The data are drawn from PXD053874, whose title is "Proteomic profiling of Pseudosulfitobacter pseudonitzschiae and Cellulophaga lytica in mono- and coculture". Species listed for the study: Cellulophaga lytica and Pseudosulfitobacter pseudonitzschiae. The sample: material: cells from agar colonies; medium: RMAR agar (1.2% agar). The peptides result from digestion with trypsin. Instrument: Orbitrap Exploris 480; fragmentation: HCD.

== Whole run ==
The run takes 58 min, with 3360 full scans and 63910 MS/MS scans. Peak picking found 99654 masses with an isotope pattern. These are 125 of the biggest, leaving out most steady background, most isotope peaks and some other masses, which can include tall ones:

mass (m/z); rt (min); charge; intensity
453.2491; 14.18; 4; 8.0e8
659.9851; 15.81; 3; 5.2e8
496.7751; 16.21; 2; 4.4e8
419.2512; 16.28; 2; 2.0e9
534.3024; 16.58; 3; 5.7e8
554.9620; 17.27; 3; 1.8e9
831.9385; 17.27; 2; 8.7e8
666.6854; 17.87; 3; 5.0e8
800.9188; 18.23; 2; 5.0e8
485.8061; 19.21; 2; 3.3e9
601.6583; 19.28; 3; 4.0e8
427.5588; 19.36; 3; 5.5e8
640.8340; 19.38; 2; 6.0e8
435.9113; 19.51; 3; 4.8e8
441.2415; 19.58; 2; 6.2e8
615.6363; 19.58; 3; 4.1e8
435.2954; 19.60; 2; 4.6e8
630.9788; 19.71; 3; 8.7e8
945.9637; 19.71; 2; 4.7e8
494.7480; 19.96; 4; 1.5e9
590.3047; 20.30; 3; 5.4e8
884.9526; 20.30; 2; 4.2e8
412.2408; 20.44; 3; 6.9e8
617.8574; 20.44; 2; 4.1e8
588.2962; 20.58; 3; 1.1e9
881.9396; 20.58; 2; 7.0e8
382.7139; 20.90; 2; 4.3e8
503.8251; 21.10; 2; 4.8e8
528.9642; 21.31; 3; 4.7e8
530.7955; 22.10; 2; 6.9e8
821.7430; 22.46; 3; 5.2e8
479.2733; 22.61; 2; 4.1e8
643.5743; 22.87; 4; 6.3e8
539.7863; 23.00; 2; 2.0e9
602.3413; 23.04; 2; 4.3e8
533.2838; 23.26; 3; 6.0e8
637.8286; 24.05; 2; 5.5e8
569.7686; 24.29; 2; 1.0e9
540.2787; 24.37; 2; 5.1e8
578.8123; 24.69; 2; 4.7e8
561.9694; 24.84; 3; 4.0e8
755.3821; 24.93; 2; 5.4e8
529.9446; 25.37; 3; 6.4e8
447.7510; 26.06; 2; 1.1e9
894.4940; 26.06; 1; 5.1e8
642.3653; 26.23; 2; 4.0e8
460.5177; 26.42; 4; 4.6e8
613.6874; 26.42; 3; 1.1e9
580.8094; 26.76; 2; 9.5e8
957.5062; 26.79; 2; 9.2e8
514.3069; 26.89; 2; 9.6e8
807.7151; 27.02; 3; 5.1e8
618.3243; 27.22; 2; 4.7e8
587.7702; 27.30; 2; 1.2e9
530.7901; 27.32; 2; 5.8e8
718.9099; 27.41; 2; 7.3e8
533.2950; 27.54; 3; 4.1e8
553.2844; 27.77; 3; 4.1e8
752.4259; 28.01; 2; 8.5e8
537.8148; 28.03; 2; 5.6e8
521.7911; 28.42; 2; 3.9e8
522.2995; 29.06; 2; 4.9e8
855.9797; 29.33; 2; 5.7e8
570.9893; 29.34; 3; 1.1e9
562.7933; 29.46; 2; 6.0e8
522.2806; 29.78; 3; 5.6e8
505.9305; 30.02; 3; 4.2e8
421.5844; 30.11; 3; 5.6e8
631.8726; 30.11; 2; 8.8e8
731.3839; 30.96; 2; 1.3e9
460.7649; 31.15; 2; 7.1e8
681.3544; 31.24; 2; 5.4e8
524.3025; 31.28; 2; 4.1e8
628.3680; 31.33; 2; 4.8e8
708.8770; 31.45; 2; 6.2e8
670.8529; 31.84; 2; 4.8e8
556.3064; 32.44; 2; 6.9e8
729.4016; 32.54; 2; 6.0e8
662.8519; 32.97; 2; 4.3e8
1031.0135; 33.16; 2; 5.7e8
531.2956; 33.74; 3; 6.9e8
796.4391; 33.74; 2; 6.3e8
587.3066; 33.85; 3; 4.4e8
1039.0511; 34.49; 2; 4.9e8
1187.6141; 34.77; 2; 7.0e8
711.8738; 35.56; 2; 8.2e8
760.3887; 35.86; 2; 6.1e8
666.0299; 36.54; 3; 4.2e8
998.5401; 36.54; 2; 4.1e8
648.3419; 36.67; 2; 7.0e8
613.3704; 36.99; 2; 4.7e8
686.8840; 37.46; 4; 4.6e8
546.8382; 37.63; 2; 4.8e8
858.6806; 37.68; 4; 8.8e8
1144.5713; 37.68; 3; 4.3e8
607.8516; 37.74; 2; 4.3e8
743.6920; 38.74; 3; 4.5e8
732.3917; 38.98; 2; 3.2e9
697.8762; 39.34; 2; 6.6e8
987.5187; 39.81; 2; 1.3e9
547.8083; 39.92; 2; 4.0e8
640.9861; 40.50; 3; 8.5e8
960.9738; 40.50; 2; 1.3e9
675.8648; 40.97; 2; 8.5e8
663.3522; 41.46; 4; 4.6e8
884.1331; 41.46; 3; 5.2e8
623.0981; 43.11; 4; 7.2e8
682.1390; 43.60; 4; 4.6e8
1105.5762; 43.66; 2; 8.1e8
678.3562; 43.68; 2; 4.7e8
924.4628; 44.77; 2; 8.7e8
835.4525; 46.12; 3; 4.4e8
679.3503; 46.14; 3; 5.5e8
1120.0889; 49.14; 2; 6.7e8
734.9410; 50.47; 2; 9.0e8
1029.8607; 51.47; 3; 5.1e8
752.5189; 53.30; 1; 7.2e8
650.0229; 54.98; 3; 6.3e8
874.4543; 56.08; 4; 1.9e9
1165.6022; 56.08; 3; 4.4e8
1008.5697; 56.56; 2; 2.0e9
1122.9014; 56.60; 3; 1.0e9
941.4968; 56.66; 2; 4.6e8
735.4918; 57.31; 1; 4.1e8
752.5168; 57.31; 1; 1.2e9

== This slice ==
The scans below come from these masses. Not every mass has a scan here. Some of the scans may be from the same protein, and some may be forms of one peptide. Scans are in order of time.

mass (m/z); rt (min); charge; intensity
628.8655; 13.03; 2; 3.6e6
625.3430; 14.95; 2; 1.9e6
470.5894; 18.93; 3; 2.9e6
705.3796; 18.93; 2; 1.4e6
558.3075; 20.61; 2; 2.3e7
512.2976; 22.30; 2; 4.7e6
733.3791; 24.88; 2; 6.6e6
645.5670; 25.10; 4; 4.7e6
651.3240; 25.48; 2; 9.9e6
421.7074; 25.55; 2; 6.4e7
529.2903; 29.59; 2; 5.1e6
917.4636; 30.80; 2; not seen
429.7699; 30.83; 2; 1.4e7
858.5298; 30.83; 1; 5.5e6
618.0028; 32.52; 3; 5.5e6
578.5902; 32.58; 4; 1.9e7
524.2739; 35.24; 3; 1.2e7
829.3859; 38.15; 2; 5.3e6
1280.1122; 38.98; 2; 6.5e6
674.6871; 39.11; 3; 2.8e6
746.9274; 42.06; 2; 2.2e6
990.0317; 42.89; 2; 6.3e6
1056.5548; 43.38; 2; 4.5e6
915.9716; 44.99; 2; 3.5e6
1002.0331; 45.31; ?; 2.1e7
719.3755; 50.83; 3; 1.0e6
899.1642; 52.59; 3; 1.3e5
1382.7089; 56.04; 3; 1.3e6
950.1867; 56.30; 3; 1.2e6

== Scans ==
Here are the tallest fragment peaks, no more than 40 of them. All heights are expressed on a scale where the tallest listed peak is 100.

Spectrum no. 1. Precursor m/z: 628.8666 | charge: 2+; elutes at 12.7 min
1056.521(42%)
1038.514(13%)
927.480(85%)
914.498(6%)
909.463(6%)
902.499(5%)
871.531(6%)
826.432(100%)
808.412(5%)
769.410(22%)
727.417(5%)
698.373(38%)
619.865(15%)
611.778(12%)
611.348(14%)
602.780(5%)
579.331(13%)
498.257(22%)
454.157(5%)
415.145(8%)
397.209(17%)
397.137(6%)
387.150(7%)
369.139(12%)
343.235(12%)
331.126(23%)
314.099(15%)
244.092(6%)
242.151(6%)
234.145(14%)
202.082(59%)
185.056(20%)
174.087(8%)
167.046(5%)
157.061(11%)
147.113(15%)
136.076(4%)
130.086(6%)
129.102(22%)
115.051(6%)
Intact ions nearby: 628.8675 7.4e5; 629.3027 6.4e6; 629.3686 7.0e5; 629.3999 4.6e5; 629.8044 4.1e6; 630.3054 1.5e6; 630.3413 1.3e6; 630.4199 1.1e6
Matches:
- VAALKQEQELK	75%
Protein: Oxygen sensor histidine kinase NreB (Celly_2030, F0RDU1), if the peptide is right
Peak assignments: y1-H2O at 129.10 | y1-NH3 at 130.09 | y1 at 147.11 | b3 at 242.15 | y10++ at 579.33 | parent-H2O++ at 619.87 | y7 at 902.50
Another precursor seems to contribute: SNETGASLTYSK, 2+, precursor 629.30. Ions: b2 at 202.08 | y2 at 234.15 | b3 at 331.13 | y3 at 397.21 | y4 at 498.26 | y6 at 698.37 | y7 at 769.41 | y8 at 826.43 | y9 at 927.48 | y10 at 1056.52

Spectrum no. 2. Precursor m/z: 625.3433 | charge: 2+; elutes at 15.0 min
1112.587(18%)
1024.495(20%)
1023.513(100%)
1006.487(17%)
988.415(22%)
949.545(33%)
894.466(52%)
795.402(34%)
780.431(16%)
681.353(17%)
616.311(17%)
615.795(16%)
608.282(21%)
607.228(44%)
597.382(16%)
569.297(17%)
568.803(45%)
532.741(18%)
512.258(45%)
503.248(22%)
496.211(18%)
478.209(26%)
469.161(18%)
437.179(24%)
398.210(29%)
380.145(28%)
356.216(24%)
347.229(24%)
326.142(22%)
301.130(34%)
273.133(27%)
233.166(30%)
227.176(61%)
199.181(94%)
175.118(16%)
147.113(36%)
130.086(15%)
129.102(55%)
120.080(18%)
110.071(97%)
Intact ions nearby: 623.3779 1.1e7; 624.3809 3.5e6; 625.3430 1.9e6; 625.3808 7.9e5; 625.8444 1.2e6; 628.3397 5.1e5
Matches:
- LLEVNKEYNK	99%
Protein: Oxygen sensor histidine kinase NreB (Celly_2030, F0RDU1)
Peak assignments: y1-H2O at 129.10 | y1-NH3 at 130.09 | y1 at 147.11 | a2 at 199.18 | b2 at 227.18 | b3 at 356.22 | y6++ at 398.21 | y8-H2O++ at 503.25 | y8++ at 512.26 | y9++ at 568.80 | y5 at 681.35 | y6 at 795.40 | y7 at 894.47 | y8-NH3 at 1006.49 | y8 at 1023.51

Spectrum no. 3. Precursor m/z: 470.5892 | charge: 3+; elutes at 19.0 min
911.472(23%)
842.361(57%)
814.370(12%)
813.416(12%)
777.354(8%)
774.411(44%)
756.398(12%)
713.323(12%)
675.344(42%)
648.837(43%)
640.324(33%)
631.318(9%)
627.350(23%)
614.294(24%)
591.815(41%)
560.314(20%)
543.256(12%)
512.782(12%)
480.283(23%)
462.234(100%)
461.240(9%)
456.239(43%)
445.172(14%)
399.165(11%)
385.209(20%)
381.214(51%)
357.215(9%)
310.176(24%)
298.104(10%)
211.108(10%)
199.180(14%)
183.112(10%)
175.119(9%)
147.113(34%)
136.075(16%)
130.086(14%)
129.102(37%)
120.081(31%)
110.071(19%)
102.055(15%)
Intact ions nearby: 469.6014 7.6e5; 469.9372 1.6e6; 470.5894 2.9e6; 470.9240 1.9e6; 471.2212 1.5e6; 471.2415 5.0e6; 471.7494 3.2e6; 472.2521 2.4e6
Matches:
- LNGTLHVDSAINR	99%
Protein: Oxygen sensor histidine kinase NreB (Celly_2030, F0RDU1)
Peak assignments: Imm-H at 110.07 | y1 at 175.12 | b2-NH3 at 211.11 | y8++ at 456.24 | y9++ at 512.78 | y5 at 560.31 | y11++ at 591.82 | y12-NH3++ at 640.32 | y12++ at 648.84 | y6 at 675.34 | y7-H2O at 756.40 | y7 at 774.41 | y8 at 911.47
Another precursor seems to contribute: QGEFVAYK, 2+, precursor 471.24. Ions: y1 at 147.11 | y2 at 310.18 | y3 at 381.21 | y4 at 480.28 | y5 at 627.35 | y7 at 813.42

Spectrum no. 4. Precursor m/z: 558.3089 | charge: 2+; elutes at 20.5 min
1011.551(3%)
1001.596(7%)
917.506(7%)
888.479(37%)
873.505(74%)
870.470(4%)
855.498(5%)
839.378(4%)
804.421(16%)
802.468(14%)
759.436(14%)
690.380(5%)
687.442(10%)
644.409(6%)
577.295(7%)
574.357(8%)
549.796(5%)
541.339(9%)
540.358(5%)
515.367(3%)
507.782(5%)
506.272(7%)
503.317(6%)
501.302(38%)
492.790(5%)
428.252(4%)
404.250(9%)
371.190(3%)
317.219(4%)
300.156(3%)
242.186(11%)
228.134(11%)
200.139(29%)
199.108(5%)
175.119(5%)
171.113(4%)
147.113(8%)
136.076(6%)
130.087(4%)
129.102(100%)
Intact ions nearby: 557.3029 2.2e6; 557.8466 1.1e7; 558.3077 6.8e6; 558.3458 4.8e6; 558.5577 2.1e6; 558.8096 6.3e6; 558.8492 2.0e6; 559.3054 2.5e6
Matches:
- TPINLATETR	90%
Protein: TonB-dependent receptor (Celly_2710, F0RAG4)
Peak assignments: a2 at 171.11 | y1 at 175.12 | b2 at 199.11 | y9++ at 507.78 | parent-NH3++ at 549.80 | y5 at 577.30 | y6 at 690.38 | y7 at 804.42 | y8 at 917.51
Another precursor seems to contribute: NIEDEIVKR, 2+, precursor 558.31. Ions: b2 at 228.13 | y4 at 515.37 | y5 at 644.41 | y6 at 759.44 | y7 at 888.48

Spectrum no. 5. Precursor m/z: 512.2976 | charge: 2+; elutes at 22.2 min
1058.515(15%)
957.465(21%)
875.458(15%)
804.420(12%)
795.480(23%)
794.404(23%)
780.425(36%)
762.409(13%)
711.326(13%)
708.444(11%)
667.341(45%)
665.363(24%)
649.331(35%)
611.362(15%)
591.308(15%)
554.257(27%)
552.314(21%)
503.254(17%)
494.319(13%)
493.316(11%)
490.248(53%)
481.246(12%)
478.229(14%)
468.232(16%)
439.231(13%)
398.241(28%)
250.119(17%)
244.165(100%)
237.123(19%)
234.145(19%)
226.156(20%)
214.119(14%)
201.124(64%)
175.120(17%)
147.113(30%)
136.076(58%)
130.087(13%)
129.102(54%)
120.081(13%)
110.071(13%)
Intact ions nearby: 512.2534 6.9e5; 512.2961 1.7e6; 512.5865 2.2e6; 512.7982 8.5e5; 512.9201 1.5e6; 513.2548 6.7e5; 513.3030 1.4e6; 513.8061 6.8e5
Matches:
- DISHTLIPK	99%
Protein: Oxygen sensor histidine kinase NreB (Celly_2030, F0RDU1)
Peak assignments: Imm-H at 110.07 | y1-H2O at 129.10 | y1-NH3 at 130.09 | y1 at 147.11 | a2 at 201.12 | y2-H2O at 226.16 | y2 at 244.17 | y7++ at 398.24 | ISHT internal at 439.23 | b5 at 554.26 | b6-H2O at 649.33 | b6 at 667.34 | y6 at 708.44 | b7-H2O at 762.41 | b7 at 780.43 | y7 at 795.48

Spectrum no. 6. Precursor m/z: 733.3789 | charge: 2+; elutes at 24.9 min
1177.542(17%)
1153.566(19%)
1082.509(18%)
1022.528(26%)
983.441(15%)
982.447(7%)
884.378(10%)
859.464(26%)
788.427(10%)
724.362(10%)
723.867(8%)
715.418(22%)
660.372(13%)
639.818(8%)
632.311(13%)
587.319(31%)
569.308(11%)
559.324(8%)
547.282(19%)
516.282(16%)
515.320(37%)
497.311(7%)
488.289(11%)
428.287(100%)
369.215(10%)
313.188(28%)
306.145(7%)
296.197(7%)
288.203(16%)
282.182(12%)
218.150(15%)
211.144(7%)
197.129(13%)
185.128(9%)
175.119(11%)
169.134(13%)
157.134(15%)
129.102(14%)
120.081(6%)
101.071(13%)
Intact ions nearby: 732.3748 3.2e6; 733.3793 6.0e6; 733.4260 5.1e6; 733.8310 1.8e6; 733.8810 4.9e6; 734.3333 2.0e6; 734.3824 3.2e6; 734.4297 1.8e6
Matches:
- AIQMYAQISNQAK	99%
Protein: Oxygen sensor histidine kinase NreB (Celly_2030, F0RDU1)
Peak assignments: Imm-Q at 101.07 | y1-H2O at 129.10 | a2 at 157.13 | b2 at 185.13 | y2 at 218.15 | b3 at 313.19 | y5 at 547.28 | y11-H2O++ at 632.31 | y6 at 660.37 | y7 at 788.43 | y8 at 859.46 | y9 at 1022.53 | y10 at 1153.57

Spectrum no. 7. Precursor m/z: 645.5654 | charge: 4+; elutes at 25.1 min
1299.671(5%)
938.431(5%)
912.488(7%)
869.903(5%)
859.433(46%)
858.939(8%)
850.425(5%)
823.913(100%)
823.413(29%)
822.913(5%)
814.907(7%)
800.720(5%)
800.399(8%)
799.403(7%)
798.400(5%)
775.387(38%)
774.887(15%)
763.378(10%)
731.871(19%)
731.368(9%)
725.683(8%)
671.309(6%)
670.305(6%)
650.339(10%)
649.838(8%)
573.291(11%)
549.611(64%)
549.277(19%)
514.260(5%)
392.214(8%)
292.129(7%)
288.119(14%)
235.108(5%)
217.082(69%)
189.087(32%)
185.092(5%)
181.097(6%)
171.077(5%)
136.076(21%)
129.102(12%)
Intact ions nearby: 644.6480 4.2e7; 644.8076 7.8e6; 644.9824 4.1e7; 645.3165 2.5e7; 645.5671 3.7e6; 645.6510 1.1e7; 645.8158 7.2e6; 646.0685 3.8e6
Matches:
- YQISIVHGQMKPDDKEFEMQR	60%
Protein: ATP-dependent DNA helicase RecG (Celly_2760, F0RB00), if the peptide is right
Peak assignments: Imm-Y at 136.08 | b2 at 292.13 | y18+++ at 725.68 | y19+++ at 763.38 | y14++ at 869.90 | y15++ at 938.43

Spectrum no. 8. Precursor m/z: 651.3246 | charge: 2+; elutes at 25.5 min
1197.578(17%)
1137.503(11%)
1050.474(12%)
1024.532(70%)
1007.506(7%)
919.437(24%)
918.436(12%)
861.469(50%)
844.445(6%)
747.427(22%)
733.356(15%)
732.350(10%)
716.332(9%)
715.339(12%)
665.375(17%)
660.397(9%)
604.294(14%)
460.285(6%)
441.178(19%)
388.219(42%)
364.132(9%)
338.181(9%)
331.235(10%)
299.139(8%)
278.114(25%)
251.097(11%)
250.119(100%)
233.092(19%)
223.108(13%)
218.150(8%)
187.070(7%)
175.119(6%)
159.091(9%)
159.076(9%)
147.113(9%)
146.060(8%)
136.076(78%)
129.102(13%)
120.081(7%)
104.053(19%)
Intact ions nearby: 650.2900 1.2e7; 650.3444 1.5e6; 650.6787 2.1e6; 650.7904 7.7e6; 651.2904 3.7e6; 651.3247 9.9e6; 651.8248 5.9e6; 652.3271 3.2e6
Matches:
- NYYNSSLELAK	99%
Protein: Oxygen sensor histidine kinase NreB (Celly_2030, F0RDU1)
Peak assignments: y1-H2O at 129.10 | Imm-Y at 136.08 | y1 at 147.11 | y2 at 218.15 | a2 at 250.12 | b2 at 278.11 | y3 at 331.24 | b3 at 441.18 | y6 at 660.40 | y7 at 747.43 | y8-NH3 at 844.45 | y8 at 861.47 | y9-NH3 at 1007.51 | y9 at 1024.53
Another precursor seems to contribute: YSMWQTDPSGK, 2+, precursor 650.29. Ions: y4 at 388.22 | y6 at 604.29 | y7 at 732.35 | y8 at 918.44

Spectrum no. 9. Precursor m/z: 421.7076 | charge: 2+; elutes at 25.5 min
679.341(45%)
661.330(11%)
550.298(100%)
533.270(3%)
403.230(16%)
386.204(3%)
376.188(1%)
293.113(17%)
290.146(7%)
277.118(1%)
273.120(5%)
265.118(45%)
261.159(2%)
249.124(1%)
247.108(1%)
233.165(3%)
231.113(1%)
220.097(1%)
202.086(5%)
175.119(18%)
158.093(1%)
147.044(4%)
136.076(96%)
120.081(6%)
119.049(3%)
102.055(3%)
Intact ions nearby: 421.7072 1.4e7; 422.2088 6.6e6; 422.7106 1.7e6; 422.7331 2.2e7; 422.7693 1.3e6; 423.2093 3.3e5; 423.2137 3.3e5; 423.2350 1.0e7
Matches:
- (pyro)-QQAELDR	60%
Protein: Oxygen sensor histidine kinase NreB (Celly_2030, F0RDU1), if the peptide is right
Peak assignments: Imm-E at 102.06 | y1-NH3 at 158.09 | y1 at 175.12 | y2-NH3 at 273.12 | y2 at 290.15 | y3-NH3 at 386.20 | y3 at 403.23

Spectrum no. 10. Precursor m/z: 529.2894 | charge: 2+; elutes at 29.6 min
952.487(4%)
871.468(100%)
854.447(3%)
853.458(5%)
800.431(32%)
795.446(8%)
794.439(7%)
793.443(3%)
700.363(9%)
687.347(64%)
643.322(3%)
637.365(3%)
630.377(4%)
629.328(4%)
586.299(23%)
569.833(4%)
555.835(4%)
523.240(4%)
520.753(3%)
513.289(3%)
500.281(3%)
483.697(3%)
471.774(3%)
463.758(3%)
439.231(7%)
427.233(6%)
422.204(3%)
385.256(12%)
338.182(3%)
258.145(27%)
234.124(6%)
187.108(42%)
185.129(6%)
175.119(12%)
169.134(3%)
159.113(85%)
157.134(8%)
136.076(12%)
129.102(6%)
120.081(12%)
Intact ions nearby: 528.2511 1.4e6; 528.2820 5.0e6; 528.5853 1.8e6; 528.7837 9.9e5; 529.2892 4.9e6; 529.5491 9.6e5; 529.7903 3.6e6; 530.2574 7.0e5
Matches:
- SVALTFTYR	99%
Protein: TonB-dependent receptor (Celly_2710, F0RAG4)
Peak assignments: Imm-F at 120.08 | Imm-Y at 136.08 | AL-CO internal at 157.13 | a2 at 159.11 | y1 at 175.12 | AL internal at 185.13 | b2 at 187.11 | b3 at 258.15 | y2 at 338.18 | y3-NH3 at 422.20 | y7-H2O++ at 427.23 | y3 at 439.23 | y4 at 586.30 | y5 at 687.35 | y6 at 800.43 | y7-H2O at 853.46 | y7-NH3 at 854.45 | y7 at 871.47

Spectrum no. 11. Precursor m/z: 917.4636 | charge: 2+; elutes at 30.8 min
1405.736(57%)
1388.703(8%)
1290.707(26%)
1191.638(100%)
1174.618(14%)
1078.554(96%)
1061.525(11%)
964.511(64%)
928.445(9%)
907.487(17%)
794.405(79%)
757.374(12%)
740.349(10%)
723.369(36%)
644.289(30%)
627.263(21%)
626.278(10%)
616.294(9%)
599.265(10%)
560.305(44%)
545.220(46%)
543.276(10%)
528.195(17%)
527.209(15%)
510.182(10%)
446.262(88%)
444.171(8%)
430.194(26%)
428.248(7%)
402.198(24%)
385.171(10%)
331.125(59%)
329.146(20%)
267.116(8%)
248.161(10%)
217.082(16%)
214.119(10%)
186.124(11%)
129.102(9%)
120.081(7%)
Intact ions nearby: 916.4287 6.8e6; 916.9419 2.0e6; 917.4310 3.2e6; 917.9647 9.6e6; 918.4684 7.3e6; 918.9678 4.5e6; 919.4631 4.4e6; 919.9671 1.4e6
Matches: unidentified

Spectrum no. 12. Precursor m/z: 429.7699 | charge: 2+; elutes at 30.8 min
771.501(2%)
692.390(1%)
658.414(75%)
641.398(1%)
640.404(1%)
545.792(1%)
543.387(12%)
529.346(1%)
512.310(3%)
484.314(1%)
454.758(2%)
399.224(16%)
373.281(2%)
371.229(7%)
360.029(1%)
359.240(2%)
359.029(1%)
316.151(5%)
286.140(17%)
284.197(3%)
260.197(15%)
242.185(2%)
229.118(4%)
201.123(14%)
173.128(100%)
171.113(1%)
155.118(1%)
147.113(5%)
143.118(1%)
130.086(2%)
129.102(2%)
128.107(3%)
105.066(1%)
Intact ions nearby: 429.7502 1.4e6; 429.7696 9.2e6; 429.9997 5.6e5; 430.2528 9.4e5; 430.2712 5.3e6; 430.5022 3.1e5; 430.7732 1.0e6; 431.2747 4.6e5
Matches:
- SIDLGIIK	99%
Protein: TonB-dependent receptor (Celly_2710, F0RAG4)
Peak assignments: y1-H2O at 129.10 | y1-NH3 at 130.09 | LG-CO internal at 143.12 | y1 at 147.11 | LG internal at 171.11 | a2 at 173.13 | b2 at 201.12 | ID internal at 229.12 | y2-H2O at 242.19 | y2 at 260.20 | LGI internal at 284.20 | DLG internal at 286.14 | b3 at 316.15 | y3 at 373.28 | IDLG internal at 399.22 | y5 at 543.39 | y6-H2O at 640.40 | y6 at 658.41 | y7 at 771.50

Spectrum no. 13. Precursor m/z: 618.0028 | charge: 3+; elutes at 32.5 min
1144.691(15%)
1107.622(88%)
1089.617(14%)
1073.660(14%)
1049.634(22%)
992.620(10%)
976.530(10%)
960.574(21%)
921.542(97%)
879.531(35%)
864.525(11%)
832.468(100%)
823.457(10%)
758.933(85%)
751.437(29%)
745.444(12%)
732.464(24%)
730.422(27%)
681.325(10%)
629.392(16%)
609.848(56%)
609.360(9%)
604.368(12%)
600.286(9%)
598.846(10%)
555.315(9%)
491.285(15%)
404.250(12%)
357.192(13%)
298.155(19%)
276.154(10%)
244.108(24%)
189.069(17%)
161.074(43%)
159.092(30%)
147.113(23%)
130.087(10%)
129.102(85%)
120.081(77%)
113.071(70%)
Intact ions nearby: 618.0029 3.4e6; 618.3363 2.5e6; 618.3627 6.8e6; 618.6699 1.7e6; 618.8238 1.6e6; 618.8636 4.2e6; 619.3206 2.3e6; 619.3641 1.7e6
Matches:
- GMFGSDLALSKDILKEK	99%
Protein: TonB-dependent receptor (Celly_2710, F0RAG4)
Peak assignments: Imm-F at 120.08 | y1-H2O at 129.10 | y1-NH3 at 130.09 | y1 at 147.11 | a2 at 161.07 | b2 at 189.07 | y2 at 276.15 | y3 at 404.25 | y15+++ at 555.32 | y11++ at 629.39 | y13++ at 730.42 | y6 at 745.44 | y14++ at 758.93 | y15-H2O++ at 823.46 | y15++ at 832.47 | y8 at 960.57 | y9 at 1073.66 | y10 at 1144.69
Another precursor seems to contribute: KWGLFISSGIK, 2+, precursor 618.36. Ions: y5 at 491.29 | y6 at 604.37 | y7 at 751.44 | y8 at 864.53 | y9 at 921.54 | b9 at 976.53 | b10 at 1089.62 | y10 at 1107.62

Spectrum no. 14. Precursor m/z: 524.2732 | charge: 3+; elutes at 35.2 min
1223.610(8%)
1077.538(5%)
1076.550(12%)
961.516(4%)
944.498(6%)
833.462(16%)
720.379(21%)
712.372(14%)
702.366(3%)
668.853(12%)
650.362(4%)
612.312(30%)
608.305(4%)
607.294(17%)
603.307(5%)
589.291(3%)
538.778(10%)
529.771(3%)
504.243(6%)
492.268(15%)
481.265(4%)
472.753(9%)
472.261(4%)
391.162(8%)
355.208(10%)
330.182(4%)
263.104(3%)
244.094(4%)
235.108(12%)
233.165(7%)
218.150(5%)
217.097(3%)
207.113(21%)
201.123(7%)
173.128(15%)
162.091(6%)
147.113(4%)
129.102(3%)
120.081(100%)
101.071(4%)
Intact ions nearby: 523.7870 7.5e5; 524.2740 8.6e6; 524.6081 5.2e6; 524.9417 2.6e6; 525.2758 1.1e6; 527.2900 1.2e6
Matches:
- FSIFDQLIDHHAK	99%
Protein: Oxygen sensor histidine kinase NreB (Celly_2030, F0RDU1)
Peak assignments: Imm-Q at 101.07 | Imm-F at 120.08 | y1-H2O at 129.10 | y1 at 147.11 | y2-NH3 at 201.12 | a2 at 207.11 | b2-H2O at 217.10 | y2 at 218.15 | b2 at 235.11 | DQ internal at 244.09 | FD internal at 263.10 | b3-H2O at 330.18 | y3 at 355.21 | FDQ internal at 391.16 | y8-H2O++ at 472.26 | y8-NH3++ at 472.75 | y8++ at 481.27 | y4 at 492.27 | IFDQ internal at 504.24 | y9-H2O++ at 529.77 | y9++ at 538.78 | y10-H2O++ at 603.31 | y5 at 607.29 | y10++ at 612.31 | y11++ at 668.85 | y6-H2O at 702.37 | y12++ at 712.37 | y6 at 720.38 | y7 at 833.46 | y8-NH3 at 944.50 | y8 at 961.52 | y9 at 1076.55 | y10 at 1223.61

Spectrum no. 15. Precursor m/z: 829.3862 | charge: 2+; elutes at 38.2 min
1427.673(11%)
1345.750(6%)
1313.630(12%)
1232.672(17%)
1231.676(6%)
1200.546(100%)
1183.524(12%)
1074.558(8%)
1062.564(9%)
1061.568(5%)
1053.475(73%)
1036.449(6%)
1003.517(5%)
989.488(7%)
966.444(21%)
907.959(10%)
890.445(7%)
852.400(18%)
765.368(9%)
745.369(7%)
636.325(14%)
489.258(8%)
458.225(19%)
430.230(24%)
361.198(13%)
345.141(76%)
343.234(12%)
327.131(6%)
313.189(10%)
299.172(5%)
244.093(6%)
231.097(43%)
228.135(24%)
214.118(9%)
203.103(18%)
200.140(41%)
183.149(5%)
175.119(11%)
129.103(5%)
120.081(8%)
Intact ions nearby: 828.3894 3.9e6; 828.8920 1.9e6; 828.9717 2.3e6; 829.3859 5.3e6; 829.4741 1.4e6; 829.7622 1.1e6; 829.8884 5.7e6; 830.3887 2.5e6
Matches:
- TENIFSNSEFQWR	99%
Protein: TonB-dependent receptor (Celly_2710, F0RAG4)
Peak assignments: Imm-F at 120.08 | y1 at 175.12 | NI-CO internal at 200.14 | a2 at 203.10 | NI internal at 228.14 | b2 at 231.10 | EN internal at 244.09 | b3-H2O at 327.13 | b3 at 345.14 | y2 at 361.20 | a4 at 430.23 | b4 at 458.23 | y3 at 489.26 | y4 at 636.33 | y5 at 765.37 | y6 at 852.40 | y7 at 966.44 | y8-NH3 at 1036.45 | y8 at 1053.48 | y9-NH3 at 1183.52 | y9 at 1200.55 | y10 at 1313.63 | y11 at 1427.67

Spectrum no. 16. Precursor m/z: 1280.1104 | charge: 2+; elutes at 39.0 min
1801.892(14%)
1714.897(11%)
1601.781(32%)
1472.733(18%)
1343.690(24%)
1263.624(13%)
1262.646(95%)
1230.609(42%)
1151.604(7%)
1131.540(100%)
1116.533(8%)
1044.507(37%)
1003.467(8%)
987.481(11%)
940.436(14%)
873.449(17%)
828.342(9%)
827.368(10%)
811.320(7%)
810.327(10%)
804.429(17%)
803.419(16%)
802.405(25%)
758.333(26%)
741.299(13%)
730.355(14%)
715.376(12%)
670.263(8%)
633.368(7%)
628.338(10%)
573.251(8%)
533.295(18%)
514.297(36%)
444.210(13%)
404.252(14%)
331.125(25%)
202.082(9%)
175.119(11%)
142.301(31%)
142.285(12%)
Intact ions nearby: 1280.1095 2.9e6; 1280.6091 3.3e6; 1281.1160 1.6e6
Matches:
- SNELENASIEELVSGNASSNPLER	99%
Protein: TonB-dependent receptor (Celly_2710, F0RAG4)
Peak assignments: y1 at 175.12 | b2 at 202.08 | b3 at 331.13 | b4 at 444.21 | y4 at 514.30 | b5 at 573.25 | y5 at 628.34 | b6-NH3 at 670.26 | y6 at 715.38 | b7-NH3 at 741.30 | b7 at 758.33 | y7 at 802.41 | b8-NH3 at 828.34 | y8 at 873.45 | b9-H2O at 940.44 | y9 at 987.48 | y10 at 1044.51 | y11 at 1131.54 | y12 at 1230.61 | y13 at 1343.69 | y14 at 1472.73 | y15 at 1601.78 | y17 at 1801.89

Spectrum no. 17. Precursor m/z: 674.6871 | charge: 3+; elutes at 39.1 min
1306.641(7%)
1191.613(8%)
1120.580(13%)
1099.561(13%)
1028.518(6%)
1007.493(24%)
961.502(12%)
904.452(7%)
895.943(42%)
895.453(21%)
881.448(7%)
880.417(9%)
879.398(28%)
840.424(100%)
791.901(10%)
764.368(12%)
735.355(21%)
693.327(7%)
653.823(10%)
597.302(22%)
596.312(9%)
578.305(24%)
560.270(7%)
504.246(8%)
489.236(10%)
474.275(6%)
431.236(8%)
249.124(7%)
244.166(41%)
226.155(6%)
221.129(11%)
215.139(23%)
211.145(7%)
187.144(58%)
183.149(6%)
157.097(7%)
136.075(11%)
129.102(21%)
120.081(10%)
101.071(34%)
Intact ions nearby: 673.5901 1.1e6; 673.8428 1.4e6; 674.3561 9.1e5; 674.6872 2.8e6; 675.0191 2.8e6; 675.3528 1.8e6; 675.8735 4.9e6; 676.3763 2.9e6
Matches:
- TLQPLYDALKDADFGAQR	90%
Protein: Oxygen sensor histidine kinase NreB (Celly_2030, F0RDU1)
Peak assignments: Imm-Q at 101.07 | Imm-F at 120.08 | Imm-Y at 136.08 | PL-CO internal at 183.15 | a2 at 187.14 | PL internal at 211.15 | b2 at 215.14 | y4 at 431.24 | PLYD internal at 489.24 | y9++ at 504.25 | PLYDA internal at 560.27 | y5 at 578.31 | y11++ at 596.31 | y12++ at 653.82 | y6 at 693.33 | y13++ at 735.36 | y7 at 764.37 | y14++ at 791.90 | y15++ at 840.42 | y8 at 879.40 | y16-H2O++ at 895.45 | y16-NH3++ at 895.94 | y16++ at 904.45 | y9 at 1007.49 | y10 at 1120.58 | y11 at 1191.61 | y12 at 1306.64

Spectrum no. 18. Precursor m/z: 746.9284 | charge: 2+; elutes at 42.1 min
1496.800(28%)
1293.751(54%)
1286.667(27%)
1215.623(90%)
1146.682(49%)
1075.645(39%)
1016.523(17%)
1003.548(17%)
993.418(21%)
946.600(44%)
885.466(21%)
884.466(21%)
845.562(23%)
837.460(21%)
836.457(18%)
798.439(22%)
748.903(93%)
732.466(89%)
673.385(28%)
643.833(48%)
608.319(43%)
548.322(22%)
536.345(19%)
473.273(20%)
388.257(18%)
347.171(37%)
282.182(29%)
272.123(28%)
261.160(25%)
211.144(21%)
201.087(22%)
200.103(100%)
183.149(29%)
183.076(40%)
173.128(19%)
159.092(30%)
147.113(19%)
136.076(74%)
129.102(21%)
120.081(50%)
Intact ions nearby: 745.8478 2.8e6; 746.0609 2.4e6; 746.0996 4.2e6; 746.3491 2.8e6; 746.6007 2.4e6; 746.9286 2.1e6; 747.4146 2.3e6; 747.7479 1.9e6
Matches:
- AQFAETLPVYLLK	99%
Protein: ATP-dependent DNA helicase RecG (Celly_2760, F0RB00)
Peak assignments: Imm-F at 120.08 | y1-H2O at 129.10 | Imm-Y at 136.08 | y1 at 147.11 | b2-NH3 at 183.08 | LP-CO internal at 183.15 | b2 at 200.10 | LP internal at 211.14 | b3 at 347.17 | LPVY internal at 473.27 | y4 at 536.35 | y6 at 732.47 | y7 at 845.56 | y8 at 946.60 | y9 at 1075.65 | y10 at 1146.68 | y11 at 1293.75
Another precursor seems to contribute: EAAIFLVPIAPDIEDTKELR, 3+, precursor 747.41. Ions: b2 at 201.09 | b3 at 272.12 | y8 at 1003.55 | y10 at 1215.62 | y11 at 1286.67 | y13 at 1496.80

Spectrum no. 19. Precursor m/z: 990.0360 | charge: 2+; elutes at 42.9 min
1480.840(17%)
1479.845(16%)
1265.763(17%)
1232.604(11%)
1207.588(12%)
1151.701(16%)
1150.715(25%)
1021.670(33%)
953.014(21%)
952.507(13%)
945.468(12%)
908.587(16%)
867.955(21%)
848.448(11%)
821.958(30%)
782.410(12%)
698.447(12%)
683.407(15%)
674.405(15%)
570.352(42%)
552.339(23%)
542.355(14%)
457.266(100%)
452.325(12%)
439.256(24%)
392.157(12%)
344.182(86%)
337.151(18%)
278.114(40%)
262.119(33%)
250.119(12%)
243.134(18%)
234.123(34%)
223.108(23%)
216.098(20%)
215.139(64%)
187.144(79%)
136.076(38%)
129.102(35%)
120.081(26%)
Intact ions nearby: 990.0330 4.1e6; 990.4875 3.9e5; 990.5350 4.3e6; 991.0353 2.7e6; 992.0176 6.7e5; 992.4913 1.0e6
Matches:
- TIELLKPIIENTNYNFG	90%
Protein: protein-tyrosine-phosphatase (Celly_2645, F0R9W7)
Peak assignments: Imm-F at 120.08 | Imm-Y at 136.08 | a2 at 187.14 | b2 at 215.14 | NT internal at 216.10 | y2 at 223.11 | NF-CO internal at 234.12 | IE internal at 243.13 | NY-CO internal at 250.12 | NF internal at 262.12 | NY internal at 278.11 | y3 at 337.15 | b3 at 344.18 | NYN internal at 392.16 | b4-H2O at 439.26 | LLKP internal at 452.33 | b4 at 457.27 | a5 at 542.36 | b5-H2O at 552.34 | b5 at 570.35 | b12-H2O++ at 674.41 | b12++ at 683.41 | b6 at 698.45 | b14++ at 821.96 | b8 at 908.59 | b16++ at 952.51 | b16++ 13C at 953.01 | b9 at 1021.67 | b10 at 1150.72 | b13 at 1479.85 | b13 13C at 1480.84

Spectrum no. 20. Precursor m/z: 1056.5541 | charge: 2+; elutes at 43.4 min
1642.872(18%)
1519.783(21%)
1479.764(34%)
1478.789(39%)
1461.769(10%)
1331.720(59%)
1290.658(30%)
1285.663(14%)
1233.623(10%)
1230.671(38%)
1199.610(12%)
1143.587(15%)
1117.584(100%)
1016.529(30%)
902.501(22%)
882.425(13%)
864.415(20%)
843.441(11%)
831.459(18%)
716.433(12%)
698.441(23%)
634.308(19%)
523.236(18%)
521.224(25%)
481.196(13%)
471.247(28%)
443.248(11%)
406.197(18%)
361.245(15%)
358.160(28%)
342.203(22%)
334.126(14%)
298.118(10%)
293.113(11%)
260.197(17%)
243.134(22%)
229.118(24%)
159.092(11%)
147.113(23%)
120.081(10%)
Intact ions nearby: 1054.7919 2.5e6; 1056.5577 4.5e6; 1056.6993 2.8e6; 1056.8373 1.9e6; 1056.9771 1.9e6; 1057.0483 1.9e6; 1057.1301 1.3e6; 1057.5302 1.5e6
Matches: unidentified

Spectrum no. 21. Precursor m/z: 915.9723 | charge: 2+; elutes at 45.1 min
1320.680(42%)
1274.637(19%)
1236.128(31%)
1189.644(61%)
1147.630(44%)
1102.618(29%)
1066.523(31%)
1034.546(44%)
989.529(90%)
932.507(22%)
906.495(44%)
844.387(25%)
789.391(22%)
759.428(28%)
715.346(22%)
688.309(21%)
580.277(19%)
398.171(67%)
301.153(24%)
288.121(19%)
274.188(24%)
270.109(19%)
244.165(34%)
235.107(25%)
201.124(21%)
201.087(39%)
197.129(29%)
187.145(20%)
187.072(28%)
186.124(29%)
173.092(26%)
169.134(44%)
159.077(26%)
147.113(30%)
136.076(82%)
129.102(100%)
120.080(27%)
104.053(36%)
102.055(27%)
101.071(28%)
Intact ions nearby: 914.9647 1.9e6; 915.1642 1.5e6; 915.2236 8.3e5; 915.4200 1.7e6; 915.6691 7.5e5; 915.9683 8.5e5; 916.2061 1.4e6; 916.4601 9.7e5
Matches:
- AYYLMSLGSSLNGLVDK	99%
Protein: Oxygen sensor histidine kinase NreB (Celly_2030, F0RDU1)
Peak assignments: Imm-M at 104.05 | y1-H2O at 129.10 | Imm-Y at 136.08 | y1 at 147.11 | b2 at 235.11 | b3 at 398.17 | y9 at 932.51 | y10 at 989.53 | y11 at 1102.62 | y12 at 1189.64 | y13 at 1320.68

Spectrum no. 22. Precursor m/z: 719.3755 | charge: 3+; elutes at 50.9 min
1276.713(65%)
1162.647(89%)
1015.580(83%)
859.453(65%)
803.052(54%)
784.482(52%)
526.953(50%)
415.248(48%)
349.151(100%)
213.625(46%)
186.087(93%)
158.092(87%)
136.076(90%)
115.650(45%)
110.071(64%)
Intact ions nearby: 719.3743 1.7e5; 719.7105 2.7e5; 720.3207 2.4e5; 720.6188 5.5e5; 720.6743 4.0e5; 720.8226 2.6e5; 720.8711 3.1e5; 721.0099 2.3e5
Matches:
- NAYATMTQLFGVLNEIKDK	60%
Protein: Oxygen sensor histidine kinase NreB (Celly_2030, F0RDU1), if the peptide is right
Peak assignments: Imm-Y at 136.08 | a2 at 158.09 | b2 at 186.09 | b3 at 349.15 | y9 at 1015.58 | y10 at 1162.65

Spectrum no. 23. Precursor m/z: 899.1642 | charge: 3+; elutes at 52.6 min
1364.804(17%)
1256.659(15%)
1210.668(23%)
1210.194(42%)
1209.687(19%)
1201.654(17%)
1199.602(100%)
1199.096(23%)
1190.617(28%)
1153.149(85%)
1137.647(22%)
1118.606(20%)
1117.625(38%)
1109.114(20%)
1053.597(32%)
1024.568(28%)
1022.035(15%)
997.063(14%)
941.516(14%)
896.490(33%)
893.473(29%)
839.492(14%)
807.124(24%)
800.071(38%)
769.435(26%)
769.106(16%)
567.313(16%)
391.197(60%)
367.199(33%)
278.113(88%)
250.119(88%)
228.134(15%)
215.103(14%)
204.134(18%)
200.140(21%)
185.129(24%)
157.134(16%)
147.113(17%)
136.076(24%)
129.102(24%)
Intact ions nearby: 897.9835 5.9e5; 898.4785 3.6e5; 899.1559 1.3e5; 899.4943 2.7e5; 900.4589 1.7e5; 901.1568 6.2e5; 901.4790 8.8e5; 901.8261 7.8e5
Matches:
- NYIAQNSIDKAINLLKESISIYGK	99%
Protein: Oxygen sensor histidine kinase NreB (Celly_2030, F0RDU1)
Peak assignments: y1-H2O at 129.10 | Imm-Y at 136.08 | y1 at 147.11 | IA-CO internal at 157.13 | IA internal at 185.13 | KA internal at 200.14 | y2 at 204.13 | IN internal at 228.13 | a2 at 250.12 | b2 at 278.11 | y3 at 367.20 | b3 at 391.20 | y5 at 567.31 | y9 at 1024.57 | y19++ at 1053.60 | y20-NH3++ at 1109.11 | y20++ at 1117.63 | y10 at 1137.65 | y21++ at 1153.15 | y22++ at 1209.69 | y22++ 13C at 1210.19

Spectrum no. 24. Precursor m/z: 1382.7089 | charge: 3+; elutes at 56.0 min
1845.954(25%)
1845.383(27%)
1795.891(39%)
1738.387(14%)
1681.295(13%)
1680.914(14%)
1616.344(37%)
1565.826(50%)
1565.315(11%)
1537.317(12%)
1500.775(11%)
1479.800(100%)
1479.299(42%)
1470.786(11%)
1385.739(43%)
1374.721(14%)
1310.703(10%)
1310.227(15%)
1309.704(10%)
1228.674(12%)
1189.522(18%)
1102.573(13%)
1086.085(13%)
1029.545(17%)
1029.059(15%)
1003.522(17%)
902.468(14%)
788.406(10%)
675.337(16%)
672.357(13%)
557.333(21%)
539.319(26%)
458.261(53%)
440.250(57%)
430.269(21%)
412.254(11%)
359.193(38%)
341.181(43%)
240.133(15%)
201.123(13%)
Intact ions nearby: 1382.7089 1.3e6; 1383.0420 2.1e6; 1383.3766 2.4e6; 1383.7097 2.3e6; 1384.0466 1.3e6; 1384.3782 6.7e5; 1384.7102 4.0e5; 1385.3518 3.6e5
Matches:
- VTGTVVDDETGDPLEYATLILESVKDPSVVTGGITNQQGK	90%
Protein: TonB-dependent receptor (Celly_2710, F0RAG4)
Peak assignments: b2 at 201.12 | b3-H2O at 240.13 | b4-H2O at 341.18 | b4 at 359.19 | a5 at 430.27 | b5-H2O at 440.25 | b5 at 458.26 | b6-H2O at 539.32 | b6 at 557.33 | b7 at 672.36 | y6 at 675.34 | y9 at 902.47 | y10 at 1003.52 | y20++ at 1029.06 | y11 at 1102.57 | b12 at 1189.52 | y25++ at 1309.70 | y14 at 1385.74 | y28-NH3++ at 1470.79 | y28++ at 1479.30 | y28++ 13C at 1479.80 | y15 at 1500.78 | y30++ at 1565.32

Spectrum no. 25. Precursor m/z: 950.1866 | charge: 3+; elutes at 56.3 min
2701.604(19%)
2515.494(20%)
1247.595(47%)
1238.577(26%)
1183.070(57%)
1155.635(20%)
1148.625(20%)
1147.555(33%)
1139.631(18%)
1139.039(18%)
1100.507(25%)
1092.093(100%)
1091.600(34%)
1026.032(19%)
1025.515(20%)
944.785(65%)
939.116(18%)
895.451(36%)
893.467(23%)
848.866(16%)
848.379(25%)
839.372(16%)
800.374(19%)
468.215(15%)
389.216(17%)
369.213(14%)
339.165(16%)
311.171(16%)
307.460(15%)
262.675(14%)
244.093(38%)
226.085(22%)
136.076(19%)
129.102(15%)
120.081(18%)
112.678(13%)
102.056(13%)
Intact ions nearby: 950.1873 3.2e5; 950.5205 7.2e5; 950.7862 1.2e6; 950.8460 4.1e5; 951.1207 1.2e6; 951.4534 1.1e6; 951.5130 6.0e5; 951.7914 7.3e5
Matches: unknown

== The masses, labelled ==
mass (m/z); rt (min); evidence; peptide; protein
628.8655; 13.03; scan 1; VAALKQEQELK (uncertain); Oxygen sensor histidine kinase NreB (F0RDU1), if the peptide is right
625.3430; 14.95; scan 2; LLEVNKEYNK; Oxygen sensor histidine kinase NreB (F0RDU1)
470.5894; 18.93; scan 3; LNGTLHVDSAINR; Oxygen sensor histidine kinase NreB (F0RDU1)
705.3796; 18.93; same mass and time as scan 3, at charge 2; LNGTLHVDSAINR; Oxygen sensor histidine kinase NreB (F0RDU1)
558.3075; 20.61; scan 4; TPINLATETR; TonB-dependent receptor (F0RAG4)
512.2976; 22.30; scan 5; DISHTLIPK; Oxygen sensor histidine kinase NreB (F0RDU1)
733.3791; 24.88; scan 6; AIQMYAQISNQAK; Oxygen sensor histidine kinase NreB (F0RDU1)
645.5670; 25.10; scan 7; YQISIVHGQMKPDDKEFEMQR (uncertain); ATP-dependent DNA helicase RecG (F0RB00), if the peptide is right
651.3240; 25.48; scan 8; NYYNSSLELAK; Oxygen sensor histidine kinase NreB (F0RDU1)
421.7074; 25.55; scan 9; (pyro)-QQAELDR (uncertain); Oxygen sensor histidine kinase NreB (F0RDU1), if the peptide is right
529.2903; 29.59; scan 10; SVALTFTYR; TonB-dependent receptor (F0RAG4)
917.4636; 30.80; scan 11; no label; -
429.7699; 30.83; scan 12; SIDLGIIK; TonB-dependent receptor (F0RAG4)
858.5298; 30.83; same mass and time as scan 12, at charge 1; SIDLGIIK; TonB-dependent receptor (F0RAG4)
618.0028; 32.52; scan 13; GMFGSDLALSKDILKEK; TonB-dependent receptor (F0RAG4)
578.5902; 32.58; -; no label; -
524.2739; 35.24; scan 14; FSIFDQLIDHHAK; Oxygen sensor histidine kinase NreB (F0RDU1)
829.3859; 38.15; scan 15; TENIFSNSEFQWR; TonB-dependent receptor (F0RAG4)
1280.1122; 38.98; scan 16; SNELENASIEELVSGNASSNPLER; TonB-dependent receptor (F0RAG4)
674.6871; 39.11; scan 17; TLQPLYDALKDADFGAQR; Oxygen sensor histidine kinase NreB (F0RDU1)
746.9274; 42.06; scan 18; AQFAETLPVYLLK; ATP-dependent DNA helicase RecG (F0RB00)
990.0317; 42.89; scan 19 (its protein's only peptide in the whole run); TIELLKPIIENTNYNFG; protein-tyrosine-phosphatase (F0R9W7) (rests on one peptide)
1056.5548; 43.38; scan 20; no label; -
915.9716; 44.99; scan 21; AYYLMSLGSSLNGLVDK; Oxygen sensor histidine kinase NreB (F0RDU1)
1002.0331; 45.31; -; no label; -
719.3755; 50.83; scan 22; NAYATMTQLFGVLNEIKDK (uncertain); Oxygen sensor histidine kinase NreB (F0RDU1), if the peptide is right
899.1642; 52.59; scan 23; NYIAQNSIDKAINLLKESISIYGK; Oxygen sensor histidine kinase NreB (F0RDU1)
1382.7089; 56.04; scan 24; VTGTVVDDETGDPLEYATLILESVKDPSVVTGGITNQQGK; TonB-dependent receptor (F0RAG4)
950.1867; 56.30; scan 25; no label; -

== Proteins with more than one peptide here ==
- Scans 2, 3, 5, 6, 8, 14, 17, 21 and 23: 9 peptides of Oxygen sensor histidine kinase NreB (Celly_2030, F0RDU1). These scans cover residues 60-90, 125-141, 172-195, 223-233, 251-273, 515-523 and 633-645 of its 663 residues. Scans 1, 9 and 22 may belong here too.
- Scans 4, 10, 12, 13, 15, 16 and 24: 7 peptides of TonB-dependent receptor (Celly_2710, F0RAG4). These scans cover residues 33-72, 104-111, 401-424, 654-663, 751-767, 789-801 and 804-812 of its 837 residues.